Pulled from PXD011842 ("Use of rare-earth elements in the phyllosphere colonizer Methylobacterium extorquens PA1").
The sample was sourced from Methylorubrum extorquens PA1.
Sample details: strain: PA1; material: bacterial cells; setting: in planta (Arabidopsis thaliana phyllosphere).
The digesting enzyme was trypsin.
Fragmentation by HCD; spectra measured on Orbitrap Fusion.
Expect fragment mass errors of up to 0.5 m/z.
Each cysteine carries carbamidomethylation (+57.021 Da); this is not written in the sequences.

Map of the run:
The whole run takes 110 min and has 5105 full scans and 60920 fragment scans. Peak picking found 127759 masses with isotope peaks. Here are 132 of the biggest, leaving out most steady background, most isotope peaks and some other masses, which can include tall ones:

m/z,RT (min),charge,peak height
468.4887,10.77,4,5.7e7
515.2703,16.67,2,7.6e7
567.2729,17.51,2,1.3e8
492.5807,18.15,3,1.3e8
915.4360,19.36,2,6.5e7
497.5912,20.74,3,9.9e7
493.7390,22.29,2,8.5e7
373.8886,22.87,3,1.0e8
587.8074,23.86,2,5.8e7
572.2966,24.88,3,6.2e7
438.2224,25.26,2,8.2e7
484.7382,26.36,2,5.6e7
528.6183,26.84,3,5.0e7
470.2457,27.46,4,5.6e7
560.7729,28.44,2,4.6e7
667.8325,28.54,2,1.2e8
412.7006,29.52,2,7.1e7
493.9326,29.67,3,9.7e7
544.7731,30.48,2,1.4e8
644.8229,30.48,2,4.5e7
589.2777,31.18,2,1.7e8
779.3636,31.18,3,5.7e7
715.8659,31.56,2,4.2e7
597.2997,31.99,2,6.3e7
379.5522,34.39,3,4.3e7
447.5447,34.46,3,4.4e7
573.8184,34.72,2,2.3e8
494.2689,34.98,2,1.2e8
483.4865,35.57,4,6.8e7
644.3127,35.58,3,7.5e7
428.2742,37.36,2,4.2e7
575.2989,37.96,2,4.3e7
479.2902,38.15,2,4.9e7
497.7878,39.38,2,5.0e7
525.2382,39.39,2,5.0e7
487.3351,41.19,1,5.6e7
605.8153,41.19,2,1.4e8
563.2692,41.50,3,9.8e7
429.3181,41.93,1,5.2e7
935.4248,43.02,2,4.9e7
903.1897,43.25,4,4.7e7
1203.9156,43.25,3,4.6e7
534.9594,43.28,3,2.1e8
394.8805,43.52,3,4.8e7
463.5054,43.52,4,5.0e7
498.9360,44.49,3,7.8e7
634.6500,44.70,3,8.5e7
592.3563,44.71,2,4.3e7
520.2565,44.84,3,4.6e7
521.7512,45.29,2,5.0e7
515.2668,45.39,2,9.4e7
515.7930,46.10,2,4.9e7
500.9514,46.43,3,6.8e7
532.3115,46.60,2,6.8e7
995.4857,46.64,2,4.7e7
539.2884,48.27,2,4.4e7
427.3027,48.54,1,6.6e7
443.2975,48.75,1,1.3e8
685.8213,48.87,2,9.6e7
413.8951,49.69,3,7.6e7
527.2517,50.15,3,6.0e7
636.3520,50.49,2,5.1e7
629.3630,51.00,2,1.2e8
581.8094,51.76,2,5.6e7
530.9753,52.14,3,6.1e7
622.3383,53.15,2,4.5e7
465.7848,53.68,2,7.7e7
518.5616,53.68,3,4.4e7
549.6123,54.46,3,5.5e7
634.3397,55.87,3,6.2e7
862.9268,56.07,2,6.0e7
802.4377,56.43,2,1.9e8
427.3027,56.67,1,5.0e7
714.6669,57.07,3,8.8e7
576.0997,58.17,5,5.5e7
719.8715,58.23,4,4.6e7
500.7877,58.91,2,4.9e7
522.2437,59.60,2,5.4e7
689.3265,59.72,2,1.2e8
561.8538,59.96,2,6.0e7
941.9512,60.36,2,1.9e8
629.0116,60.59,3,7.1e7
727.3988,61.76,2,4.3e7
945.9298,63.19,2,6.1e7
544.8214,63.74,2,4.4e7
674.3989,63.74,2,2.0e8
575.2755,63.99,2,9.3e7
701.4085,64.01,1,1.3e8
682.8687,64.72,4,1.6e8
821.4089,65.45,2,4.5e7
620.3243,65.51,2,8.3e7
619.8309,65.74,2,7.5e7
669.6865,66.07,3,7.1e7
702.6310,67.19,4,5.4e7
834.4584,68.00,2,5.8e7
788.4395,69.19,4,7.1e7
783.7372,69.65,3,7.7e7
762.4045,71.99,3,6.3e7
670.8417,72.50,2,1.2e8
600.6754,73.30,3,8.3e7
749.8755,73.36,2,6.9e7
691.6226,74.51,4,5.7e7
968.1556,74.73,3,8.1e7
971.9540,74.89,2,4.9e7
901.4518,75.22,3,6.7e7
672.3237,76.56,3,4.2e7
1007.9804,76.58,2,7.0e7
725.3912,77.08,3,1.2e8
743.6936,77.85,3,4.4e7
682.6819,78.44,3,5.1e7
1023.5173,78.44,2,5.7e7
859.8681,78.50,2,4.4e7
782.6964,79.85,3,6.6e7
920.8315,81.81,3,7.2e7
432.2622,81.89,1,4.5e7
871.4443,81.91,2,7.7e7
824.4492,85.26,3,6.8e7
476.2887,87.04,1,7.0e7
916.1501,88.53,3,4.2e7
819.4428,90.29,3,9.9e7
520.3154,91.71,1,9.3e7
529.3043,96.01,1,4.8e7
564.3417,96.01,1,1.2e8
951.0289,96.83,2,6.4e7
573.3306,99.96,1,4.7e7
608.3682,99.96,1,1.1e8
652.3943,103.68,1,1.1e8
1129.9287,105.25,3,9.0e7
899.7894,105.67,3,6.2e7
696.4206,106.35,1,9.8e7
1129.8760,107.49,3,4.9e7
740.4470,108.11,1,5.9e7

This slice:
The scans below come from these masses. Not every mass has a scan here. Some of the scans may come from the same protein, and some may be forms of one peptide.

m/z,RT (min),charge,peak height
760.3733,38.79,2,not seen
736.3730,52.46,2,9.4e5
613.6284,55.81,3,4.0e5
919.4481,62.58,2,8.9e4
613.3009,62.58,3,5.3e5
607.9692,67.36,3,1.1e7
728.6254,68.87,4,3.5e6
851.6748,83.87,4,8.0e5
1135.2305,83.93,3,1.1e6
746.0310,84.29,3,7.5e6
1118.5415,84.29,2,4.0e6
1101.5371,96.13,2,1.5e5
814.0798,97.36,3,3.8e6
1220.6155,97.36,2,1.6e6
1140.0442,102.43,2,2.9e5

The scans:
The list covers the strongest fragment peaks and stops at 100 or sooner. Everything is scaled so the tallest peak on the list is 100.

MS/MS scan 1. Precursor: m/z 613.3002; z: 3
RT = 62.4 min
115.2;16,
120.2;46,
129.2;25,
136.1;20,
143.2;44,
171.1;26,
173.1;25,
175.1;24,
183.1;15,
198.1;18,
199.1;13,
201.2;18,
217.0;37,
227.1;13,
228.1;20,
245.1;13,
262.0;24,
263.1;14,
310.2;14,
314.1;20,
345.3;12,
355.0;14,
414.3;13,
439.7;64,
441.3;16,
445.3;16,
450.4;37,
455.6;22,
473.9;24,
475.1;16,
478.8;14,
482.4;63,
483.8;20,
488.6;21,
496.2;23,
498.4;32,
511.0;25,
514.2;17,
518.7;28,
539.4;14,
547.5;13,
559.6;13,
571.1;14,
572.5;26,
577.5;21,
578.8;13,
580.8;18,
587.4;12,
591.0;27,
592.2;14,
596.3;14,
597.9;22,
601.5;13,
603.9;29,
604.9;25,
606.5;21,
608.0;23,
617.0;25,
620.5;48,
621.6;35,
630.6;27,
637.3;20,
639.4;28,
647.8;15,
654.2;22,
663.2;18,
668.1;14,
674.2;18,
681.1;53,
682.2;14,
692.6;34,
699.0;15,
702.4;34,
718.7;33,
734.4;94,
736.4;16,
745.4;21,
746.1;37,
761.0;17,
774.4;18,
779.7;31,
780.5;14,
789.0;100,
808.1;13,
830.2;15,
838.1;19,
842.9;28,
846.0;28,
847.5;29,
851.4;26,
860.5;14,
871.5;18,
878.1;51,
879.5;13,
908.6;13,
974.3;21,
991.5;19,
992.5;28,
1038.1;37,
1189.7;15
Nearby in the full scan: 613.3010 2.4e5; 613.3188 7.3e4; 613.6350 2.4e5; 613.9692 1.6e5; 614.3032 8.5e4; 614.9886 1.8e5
Possible sequences:
1. M(+15.99)NSEERDIINGIFQR (confidence 0.99)
Ions assigned: 120.2 is Imm-F; 175.1 is y1; 262.0 is b2; 439.7 is b7(2+); 450.4 is y3; 496.2 is b8(2+); 620.5 is y5; 681.1 is y11(2+); 734.4 is y6; 745.4 is y12(2+) or b6-18; 789.0 is y13(2+); 846.0 is y14(2+); 847.5 is y7; 991.5 is b8

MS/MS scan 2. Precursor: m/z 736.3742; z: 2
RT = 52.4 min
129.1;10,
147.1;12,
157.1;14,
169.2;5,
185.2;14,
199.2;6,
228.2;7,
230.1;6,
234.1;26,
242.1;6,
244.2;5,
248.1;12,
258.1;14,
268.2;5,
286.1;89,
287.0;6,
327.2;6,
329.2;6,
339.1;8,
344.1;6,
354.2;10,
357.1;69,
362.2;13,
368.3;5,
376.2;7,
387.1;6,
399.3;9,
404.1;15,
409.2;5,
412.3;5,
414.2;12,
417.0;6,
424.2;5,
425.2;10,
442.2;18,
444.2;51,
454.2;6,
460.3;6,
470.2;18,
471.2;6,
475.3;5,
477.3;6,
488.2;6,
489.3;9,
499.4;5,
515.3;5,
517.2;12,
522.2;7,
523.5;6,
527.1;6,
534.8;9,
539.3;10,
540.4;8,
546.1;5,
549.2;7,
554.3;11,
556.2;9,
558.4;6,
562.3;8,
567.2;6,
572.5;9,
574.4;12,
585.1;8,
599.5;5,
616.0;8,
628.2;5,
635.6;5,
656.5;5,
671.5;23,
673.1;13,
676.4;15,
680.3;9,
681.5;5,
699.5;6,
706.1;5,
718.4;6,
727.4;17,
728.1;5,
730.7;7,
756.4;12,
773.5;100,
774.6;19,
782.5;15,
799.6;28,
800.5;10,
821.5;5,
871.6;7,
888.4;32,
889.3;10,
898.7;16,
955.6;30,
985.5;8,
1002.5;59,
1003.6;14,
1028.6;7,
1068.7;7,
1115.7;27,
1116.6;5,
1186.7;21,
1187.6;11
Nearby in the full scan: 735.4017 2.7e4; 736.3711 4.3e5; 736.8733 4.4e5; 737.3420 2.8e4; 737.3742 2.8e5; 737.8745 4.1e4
Possible sequences:
1. DGLALNDPNSLQSK (confidence 0.99)
Ions assigned: 129.1 is y1-18; 147.1 is y1; 234.1 is y2; 258.1 is a3; 268.2 is b3-18; 286.1 is b3; 329.2 is a4; 339.1 is b4-18; 357.1 is b4; 362.2 is y3; 442.2 is a5; 470.2 is b5; 471.2 is b5 isotope; 475.3 is y4; 558.4 is y10(2+); 562.3 is y5; 567.2 is b6-17; 676.4 is y6; 699.5 is b7; 727.4 is p-18(2+); 756.4 is y7-17; 773.5 is y7; 774.6 is y7 isotope; 888.4 is y8; 889.3 is y8 isotope; 985.5 is y9-17; 1002.5 is y9; 1003.6 is y9 isotope; 1115.7 is y10; 1116.6 is y10 isotope; 1186.7 is y11; 1187.6 is y11 isotope

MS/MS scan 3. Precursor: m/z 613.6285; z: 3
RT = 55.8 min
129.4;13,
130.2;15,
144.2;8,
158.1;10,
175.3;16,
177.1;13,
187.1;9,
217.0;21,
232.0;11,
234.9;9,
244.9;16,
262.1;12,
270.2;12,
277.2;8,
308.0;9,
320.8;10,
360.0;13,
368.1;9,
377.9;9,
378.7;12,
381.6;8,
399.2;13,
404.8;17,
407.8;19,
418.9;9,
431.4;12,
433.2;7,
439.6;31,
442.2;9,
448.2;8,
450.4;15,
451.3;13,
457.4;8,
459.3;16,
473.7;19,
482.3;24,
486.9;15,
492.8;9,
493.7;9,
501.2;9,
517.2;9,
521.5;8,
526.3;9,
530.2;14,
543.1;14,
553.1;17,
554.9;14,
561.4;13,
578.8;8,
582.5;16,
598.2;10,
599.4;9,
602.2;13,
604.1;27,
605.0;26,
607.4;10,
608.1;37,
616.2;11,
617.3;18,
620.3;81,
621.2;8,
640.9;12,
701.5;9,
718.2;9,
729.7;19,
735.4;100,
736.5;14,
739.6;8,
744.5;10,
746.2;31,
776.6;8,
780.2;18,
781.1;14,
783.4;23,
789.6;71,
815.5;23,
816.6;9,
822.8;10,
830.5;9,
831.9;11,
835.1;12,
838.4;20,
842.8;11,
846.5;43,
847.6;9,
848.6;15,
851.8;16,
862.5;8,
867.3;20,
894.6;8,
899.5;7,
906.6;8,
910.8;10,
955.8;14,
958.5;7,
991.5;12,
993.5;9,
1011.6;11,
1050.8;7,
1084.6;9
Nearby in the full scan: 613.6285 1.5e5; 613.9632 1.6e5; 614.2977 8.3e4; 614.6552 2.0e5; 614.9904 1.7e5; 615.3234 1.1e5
Against scan 1, the neutral mass is about 0.98 Da heavier. The peaks in common include that scan's b2, b7(2+), b8, y3, y5 and y14(2+).
Possible sequences:
1. M(+15.99)NSEERDIIN(+0.98)GIFQR (confidence 0.98)
Ions assigned: 175.3 is y1 or b3(2+); 262.1 is b2; 433.2 is y3-17; 439.6 is b7(2+); 450.4 is y3; 553.1 is b9(2+); 620.3 is y5; 621.2 is y5 isotope; 735.4 is y6; 736.5 is y6 isotope; 746.2 is y12(2+); 789.6 is y13(2+); 846.5 is y14(2+); 848.6 is y7; 991.5 is b8

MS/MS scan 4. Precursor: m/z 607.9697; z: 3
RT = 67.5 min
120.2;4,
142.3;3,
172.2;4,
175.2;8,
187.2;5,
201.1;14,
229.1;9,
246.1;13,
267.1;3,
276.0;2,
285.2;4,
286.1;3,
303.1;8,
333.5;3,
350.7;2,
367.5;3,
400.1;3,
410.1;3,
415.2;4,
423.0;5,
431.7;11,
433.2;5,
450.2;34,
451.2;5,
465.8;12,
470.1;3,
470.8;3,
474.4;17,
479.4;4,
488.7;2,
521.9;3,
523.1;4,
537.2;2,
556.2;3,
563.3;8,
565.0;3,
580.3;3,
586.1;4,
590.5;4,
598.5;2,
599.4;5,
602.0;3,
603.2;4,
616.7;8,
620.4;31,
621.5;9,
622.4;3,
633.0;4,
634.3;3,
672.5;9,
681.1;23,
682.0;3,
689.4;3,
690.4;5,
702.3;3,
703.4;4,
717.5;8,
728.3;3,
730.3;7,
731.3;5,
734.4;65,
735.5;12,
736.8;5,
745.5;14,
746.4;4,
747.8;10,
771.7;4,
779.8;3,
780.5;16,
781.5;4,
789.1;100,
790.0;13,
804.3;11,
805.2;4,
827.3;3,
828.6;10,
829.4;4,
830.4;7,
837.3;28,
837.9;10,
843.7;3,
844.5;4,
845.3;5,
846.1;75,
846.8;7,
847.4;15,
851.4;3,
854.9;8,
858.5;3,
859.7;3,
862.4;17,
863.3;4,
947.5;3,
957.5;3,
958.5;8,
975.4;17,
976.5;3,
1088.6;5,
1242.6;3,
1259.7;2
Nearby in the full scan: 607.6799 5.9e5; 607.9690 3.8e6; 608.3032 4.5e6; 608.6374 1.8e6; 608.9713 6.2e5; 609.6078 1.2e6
Against scan 1, this peptide measures about 15.99 Da lighter. Shared peaks include that scan's y1, y3, y5, y6, y7, y11(2+), y13(2+) and y14(2+). Shifted by that mass, divided by the ion's charge: that scan's b2 to 246.1, b7(2+) to 431.7, b8 to 975.4.
Possible sequences:
1. MNSEERDIINGIFQR (confidence 0.99)
Ions assigned: 120.2 is Imm-F; 175.2 is y1; 229.1 is b2-17; 246.1 is b2; 285.2 is y2-18; 303.1 is y2; 431.7 is b7(2+); 433.2 is y3-17; 450.2 is y3; 451.2 is y3 isotope; 563.3 is y4; 620.4 is y5; 621.5 is y5 isotope; 681.1 is y11(2+); 730.3 is b6-17; 734.4 is y6; 735.5 is y6 isotope; 745.5 is y12(2+); 789.1 is y13(2+); 846.1 is y14(2+); 847.4 is y7; 862.4 is b7; 863.3 is b7 isotope; 975.4 is b8; 976.5 is b8 isotope; 1088.6 is b9; 1259.7 is b11

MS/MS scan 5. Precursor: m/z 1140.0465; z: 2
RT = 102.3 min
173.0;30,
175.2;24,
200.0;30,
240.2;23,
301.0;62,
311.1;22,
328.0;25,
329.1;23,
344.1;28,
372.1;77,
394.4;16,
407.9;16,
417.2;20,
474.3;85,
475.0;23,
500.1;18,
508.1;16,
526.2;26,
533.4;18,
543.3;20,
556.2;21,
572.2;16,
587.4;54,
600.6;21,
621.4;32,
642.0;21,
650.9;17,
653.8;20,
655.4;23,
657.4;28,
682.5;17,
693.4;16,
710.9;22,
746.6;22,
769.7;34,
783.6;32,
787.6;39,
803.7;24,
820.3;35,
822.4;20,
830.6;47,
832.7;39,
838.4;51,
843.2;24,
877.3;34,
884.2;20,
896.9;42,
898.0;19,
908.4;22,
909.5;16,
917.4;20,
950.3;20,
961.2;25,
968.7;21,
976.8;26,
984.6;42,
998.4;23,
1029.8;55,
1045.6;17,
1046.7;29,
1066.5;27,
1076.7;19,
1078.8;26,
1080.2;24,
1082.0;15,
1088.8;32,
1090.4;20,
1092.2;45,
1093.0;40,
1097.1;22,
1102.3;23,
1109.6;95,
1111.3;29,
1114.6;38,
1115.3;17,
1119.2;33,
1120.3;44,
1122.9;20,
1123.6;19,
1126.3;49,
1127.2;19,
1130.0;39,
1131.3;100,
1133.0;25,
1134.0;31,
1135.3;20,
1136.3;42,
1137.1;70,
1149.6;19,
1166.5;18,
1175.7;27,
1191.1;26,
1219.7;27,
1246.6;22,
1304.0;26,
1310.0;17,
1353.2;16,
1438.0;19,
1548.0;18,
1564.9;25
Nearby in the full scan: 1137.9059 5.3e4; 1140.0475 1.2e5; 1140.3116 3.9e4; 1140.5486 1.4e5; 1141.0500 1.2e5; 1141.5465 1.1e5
Possible sequences:
1. (+43.01)-EQAQSQPAGGGGFLSSIFGGGQR (confidence 0.90)
Ions assigned: 173.0 is b1; 175.2 is y1; 301.0 is b2; 344.1 is a3; 372.1 is b3; 417.2 is y4; 474.3 is y5; 500.1 is b4; 587.4 is b5; 621.4 is y6; 642.0 is y13(2+); 908.4 is y9; 909.5 is y9 isotope; 1111.3 is b12; 1131.3 is p-18(2+); 1564.9 is y17

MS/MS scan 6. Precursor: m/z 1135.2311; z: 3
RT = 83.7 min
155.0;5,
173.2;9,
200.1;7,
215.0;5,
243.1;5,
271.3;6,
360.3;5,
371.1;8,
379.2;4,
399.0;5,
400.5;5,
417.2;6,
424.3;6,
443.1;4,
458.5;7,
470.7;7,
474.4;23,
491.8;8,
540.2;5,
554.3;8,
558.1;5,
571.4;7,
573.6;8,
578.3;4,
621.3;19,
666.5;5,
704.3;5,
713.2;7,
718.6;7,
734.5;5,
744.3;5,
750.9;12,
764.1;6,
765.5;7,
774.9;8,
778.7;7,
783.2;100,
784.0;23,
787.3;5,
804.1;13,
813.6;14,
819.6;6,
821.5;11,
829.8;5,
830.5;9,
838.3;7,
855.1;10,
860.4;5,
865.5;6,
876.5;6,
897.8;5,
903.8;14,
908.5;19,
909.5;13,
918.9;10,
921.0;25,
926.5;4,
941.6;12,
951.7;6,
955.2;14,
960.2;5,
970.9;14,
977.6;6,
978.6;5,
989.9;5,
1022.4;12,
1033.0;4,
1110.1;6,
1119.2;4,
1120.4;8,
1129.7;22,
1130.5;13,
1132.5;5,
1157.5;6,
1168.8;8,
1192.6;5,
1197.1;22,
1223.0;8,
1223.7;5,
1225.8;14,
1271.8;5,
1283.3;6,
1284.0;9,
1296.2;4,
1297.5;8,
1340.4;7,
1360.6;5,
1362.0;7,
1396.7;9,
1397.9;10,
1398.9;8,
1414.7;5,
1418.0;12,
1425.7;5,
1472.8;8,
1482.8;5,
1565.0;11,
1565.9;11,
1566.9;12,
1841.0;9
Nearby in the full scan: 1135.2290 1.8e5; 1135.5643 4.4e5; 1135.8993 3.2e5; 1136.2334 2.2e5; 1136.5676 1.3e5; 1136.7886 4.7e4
Against scan 5, the neutral mass is about 1124.59 Da heavier. Recurring here: that scan's y5, y6, y9 and y17. Shifted by that mass: that scan's b2 to 1425.7 (b12 here).
Possible sequences:
1. SLNQQLEQAREQAQSQPAGGGGFLSSIFGGGQR (confidence 0.99)
Ions assigned: 173.2 is a2; 360.3 is y3; 474.4 is y5; 554.3 is b5-17; 571.4 is b5; 621.3 is y6; 666.5 is b6-18; 783.2 is y17(2+); 813.6 is b7; 821.5 is y8; 908.5 is y9; 909.5 is y9 isotope; 941.6 is b8; 1168.8 is y11 or b10; 1225.8 is y12; 1296.2 is y26(2+); 1396.7 is y15; 1397.9 is a12; 1425.7 is b12; 1565.0 is y17; 1565.9 is y17 isotope

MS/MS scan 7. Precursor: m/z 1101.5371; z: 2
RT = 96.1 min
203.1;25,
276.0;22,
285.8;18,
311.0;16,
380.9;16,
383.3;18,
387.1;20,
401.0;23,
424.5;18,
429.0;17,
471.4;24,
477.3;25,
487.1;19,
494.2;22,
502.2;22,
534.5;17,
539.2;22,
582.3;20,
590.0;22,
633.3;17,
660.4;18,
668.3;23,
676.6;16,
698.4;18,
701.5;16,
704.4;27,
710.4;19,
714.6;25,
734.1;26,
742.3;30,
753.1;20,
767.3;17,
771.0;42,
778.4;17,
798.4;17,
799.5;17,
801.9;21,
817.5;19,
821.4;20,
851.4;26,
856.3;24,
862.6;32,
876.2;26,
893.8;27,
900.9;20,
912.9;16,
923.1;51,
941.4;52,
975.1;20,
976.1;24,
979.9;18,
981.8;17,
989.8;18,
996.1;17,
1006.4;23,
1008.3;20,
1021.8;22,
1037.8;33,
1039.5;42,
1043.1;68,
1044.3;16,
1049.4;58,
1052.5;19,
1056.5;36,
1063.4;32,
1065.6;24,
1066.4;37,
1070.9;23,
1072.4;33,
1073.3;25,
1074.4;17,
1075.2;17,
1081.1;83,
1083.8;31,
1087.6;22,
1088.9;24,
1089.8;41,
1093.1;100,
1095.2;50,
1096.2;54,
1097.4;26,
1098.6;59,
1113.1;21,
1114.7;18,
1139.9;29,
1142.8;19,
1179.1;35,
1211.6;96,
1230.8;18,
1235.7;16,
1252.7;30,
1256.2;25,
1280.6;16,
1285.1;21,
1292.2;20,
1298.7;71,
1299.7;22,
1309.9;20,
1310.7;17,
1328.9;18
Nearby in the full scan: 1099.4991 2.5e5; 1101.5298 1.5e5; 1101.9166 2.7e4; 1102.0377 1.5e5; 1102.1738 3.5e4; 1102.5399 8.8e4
Possible sequences:
1. GLDSSDESISPAMLYAYAAIK (confidence 0.90)
Ions assigned: 704.4 is b7; 799.5 is y7; 1114.7 is y10; 1211.6 is y11; 1298.7 is y12; 1299.7 is y12 isotope

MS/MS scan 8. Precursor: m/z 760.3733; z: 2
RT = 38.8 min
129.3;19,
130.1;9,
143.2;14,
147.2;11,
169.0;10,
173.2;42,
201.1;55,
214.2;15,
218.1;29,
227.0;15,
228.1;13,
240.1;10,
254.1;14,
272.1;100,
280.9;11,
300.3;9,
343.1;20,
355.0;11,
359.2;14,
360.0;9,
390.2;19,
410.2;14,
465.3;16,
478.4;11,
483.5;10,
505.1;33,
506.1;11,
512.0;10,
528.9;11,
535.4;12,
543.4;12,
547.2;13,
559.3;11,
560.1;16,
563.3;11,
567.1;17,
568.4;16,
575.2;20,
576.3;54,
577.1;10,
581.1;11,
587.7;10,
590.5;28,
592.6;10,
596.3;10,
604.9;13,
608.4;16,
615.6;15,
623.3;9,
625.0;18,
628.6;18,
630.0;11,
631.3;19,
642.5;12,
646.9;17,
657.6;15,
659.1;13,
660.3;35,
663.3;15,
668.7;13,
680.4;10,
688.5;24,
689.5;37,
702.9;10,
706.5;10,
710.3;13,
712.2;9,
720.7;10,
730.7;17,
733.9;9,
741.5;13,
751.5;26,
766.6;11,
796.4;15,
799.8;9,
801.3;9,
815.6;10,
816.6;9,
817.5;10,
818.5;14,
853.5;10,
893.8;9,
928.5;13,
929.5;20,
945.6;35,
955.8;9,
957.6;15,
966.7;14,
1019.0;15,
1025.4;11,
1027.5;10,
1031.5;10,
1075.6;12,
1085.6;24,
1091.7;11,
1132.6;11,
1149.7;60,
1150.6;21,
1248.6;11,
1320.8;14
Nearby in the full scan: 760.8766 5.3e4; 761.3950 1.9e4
Possible sequences: unknown

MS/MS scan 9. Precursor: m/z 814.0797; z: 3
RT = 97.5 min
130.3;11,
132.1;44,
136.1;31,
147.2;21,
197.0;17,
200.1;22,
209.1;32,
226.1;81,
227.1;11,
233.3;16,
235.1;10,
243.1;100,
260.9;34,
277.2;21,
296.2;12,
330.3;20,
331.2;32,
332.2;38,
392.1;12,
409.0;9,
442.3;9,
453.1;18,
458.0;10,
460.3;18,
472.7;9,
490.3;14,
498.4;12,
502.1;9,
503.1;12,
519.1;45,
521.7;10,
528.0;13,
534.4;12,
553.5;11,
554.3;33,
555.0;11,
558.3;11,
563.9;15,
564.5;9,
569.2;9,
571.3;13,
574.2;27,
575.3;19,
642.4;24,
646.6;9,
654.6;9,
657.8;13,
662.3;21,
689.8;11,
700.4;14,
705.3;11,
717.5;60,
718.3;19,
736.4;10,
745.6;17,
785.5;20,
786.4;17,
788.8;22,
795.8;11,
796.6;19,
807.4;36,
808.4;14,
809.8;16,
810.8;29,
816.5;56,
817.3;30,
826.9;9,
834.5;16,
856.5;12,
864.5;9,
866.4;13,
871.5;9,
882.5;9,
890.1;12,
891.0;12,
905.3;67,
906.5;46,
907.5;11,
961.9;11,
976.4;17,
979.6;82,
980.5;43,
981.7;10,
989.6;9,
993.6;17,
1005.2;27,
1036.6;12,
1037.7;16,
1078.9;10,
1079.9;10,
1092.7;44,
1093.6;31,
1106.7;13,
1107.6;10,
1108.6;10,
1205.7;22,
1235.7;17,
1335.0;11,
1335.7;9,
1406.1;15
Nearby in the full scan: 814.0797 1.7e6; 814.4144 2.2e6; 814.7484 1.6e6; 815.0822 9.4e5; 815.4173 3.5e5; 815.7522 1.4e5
Possible sequences:
1. NQPYAPYAMAQLIYVQEEAIK (confidence 0.99)
Ions assigned: 136.1 is Imm-Y; 147.2 is y1; 226.1 is b2-17; 243.1 is b2; 331.2 is y3; 460.3 is y4; 503.1 is b4; 554.3 is b10(2+); 571.3 is y5-18; 574.2 is b5; 700.4 is y6-17; 717.5 is y6; 718.3 is y6 isotope; 816.5 is y7; 834.5 is b7; 905.3 is b8; 979.6 is y8; 980.5 is y8 isotope; 1036.6 is b9; 1092.7 is y9; 1093.6 is y9 isotope; 1205.7 is y10; 1235.7 is b11

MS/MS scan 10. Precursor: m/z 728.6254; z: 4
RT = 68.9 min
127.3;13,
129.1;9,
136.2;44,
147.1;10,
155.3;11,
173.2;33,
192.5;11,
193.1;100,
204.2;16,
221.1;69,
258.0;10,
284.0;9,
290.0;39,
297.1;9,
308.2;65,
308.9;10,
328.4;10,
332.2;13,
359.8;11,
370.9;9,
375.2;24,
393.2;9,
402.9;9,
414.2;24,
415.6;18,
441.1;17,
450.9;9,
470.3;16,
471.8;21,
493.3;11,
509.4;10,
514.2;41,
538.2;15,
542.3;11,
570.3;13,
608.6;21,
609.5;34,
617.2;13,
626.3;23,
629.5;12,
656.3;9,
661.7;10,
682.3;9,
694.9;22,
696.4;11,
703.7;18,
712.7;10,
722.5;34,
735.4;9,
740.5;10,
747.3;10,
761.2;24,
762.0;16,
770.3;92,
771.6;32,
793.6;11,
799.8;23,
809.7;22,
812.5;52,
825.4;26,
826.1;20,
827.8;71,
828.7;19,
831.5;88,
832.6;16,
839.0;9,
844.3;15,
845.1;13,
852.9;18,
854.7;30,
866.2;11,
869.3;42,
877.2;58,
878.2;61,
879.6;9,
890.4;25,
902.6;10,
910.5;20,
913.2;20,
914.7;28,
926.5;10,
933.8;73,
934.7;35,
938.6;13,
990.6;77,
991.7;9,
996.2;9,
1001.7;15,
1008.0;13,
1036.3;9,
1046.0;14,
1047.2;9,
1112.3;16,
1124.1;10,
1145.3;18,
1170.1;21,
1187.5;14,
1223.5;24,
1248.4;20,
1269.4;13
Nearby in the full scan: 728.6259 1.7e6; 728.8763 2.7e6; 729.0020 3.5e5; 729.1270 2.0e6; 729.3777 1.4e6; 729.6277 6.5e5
Possible sequences: not identified

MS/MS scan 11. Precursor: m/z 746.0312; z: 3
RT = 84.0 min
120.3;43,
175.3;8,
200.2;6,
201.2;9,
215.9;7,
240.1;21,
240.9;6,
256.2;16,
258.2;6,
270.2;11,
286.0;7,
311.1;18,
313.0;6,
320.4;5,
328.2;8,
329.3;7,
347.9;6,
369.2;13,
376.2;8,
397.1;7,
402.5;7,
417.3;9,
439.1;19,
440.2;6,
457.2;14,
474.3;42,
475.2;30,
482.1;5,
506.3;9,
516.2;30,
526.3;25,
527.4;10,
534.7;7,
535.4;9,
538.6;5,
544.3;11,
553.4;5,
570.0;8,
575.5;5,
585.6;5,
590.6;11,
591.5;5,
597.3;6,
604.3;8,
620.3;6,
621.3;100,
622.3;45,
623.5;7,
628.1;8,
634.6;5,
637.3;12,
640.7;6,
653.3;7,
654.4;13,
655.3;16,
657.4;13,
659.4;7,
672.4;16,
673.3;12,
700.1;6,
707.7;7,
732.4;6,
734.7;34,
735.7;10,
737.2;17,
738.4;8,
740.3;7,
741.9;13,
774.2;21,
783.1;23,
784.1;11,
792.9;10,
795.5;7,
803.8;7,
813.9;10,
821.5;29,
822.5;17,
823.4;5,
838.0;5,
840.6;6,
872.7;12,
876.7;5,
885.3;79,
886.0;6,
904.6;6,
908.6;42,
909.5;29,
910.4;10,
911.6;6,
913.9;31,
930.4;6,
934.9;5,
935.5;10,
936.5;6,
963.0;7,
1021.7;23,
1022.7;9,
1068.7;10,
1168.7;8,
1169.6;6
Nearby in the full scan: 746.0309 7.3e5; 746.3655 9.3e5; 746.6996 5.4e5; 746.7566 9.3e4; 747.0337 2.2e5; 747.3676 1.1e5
Relative to scan 5, the neutral mass is about 43.01 Da lighter. Recurring here: scan 5's y1, y4, y5, y6 and y9. Shifted by that mass: scan 5's b2 to 258.2, b4 to 457.2, b5 to 544.3.
Possible sequences:
1. EQAQSQPAGGGGFLSSIFGGGQR (confidence 0.99)
Ions assigned: 120.3 is Imm-F; 175.3 is y1; 258.2 is b2; 417.3 is y4; 457.2 is b4; 474.3 is y5; 506.3 is b11(2+); 544.3 is b5; 604.3 is y6-17 or y12-18(2+); 621.3 is y6; 622.3 is y6 isotope; 654.4 is b6-18; 655.3 is b6-17; 672.4 is b6; 734.7 is y16(2+); 783.1 is y17(2+); 821.5 is y8; 908.6 is y9; 909.5 is y9 isotope; 1021.7 is y10; 1022.7 is y10 isotope; 1168.7 is y11; 1169.6 is y11 isotope

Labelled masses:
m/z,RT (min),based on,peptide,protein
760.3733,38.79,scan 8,unknown,-
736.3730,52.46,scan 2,DGLALNDPNSLQSK,Inositol-3-phosphate synthase (A0A1S1P4I2)
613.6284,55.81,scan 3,M(+15.99)NSEERDIIN(+0.98)GIFQR,DUF2076 domain-containing protein (A0AAX3WA10)
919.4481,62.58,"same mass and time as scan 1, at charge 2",M(+15.99)NSEERDIINGIFQR,DUF2076 domain-containing protein (A0AAX3WA10)
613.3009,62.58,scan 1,M(+15.99)NSEERDIINGIFQR,DUF2076 domain-containing protein (A0AAX3WA10)
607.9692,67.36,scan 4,MNSEERDIINGIFQR,DUF2076 domain-containing protein (A0AAX3WA10)
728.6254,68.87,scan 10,unknown,-
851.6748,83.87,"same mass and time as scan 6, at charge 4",SLNQQLEQAREQAQSQPAGGGGFLSSIFGGGQR,DUF2076 domain-containing protein (A0AAX3WA10)
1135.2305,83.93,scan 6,SLNQQLEQAREQAQSQPAGGGGFLSSIFGGGQR,DUF2076 domain-containing protein (A0AAX3WA10)
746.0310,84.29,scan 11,EQAQSQPAGGGGFLSSIFGGGQR,DUF2076 domain-containing protein (A0AAX3WA10)
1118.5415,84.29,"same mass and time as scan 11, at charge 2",EQAQSQPAGGGGFLSSIFGGGQR,DUF2076 domain-containing protein (A0AAX3WA10)
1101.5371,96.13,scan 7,GLDSSDESISPAMLYAYAAIK,Inositol-3-phosphate synthase (A0A1S1P4I2)
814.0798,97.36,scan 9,NQPYAPYAMAQLIYVQEEAIK,DUF2076 domain-containing protein (A0AAX3WA10)
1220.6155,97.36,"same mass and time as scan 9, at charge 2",NQPYAPYAMAQLIYVQEEAIK,DUF2076 domain-containing protein (A0AAX3WA10)
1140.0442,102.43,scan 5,(+43.01)-EQAQSQPAGGGGFLSSIFGGGQR,DUF2076 domain-containing protein (A0AAX3WA10)

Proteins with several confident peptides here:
- Scans 1, 3, 4, 5, 6, 9 and 11: 4 peptides of DUF2076 domain-containing protein (KEC54_16100, A0AAX3WA10, Methylorubrum extorquens). These scans cover residues 1-15 and 38-91 of its 243 residues.
- Scans 2 and 7: 2 peptides of Inositol-3-phosphate synthase (BK022_13930, A0A1S1P4I2, Methylorubrum extorquens). These scans cover residues 171-191 and 261-274 of its 397 residues.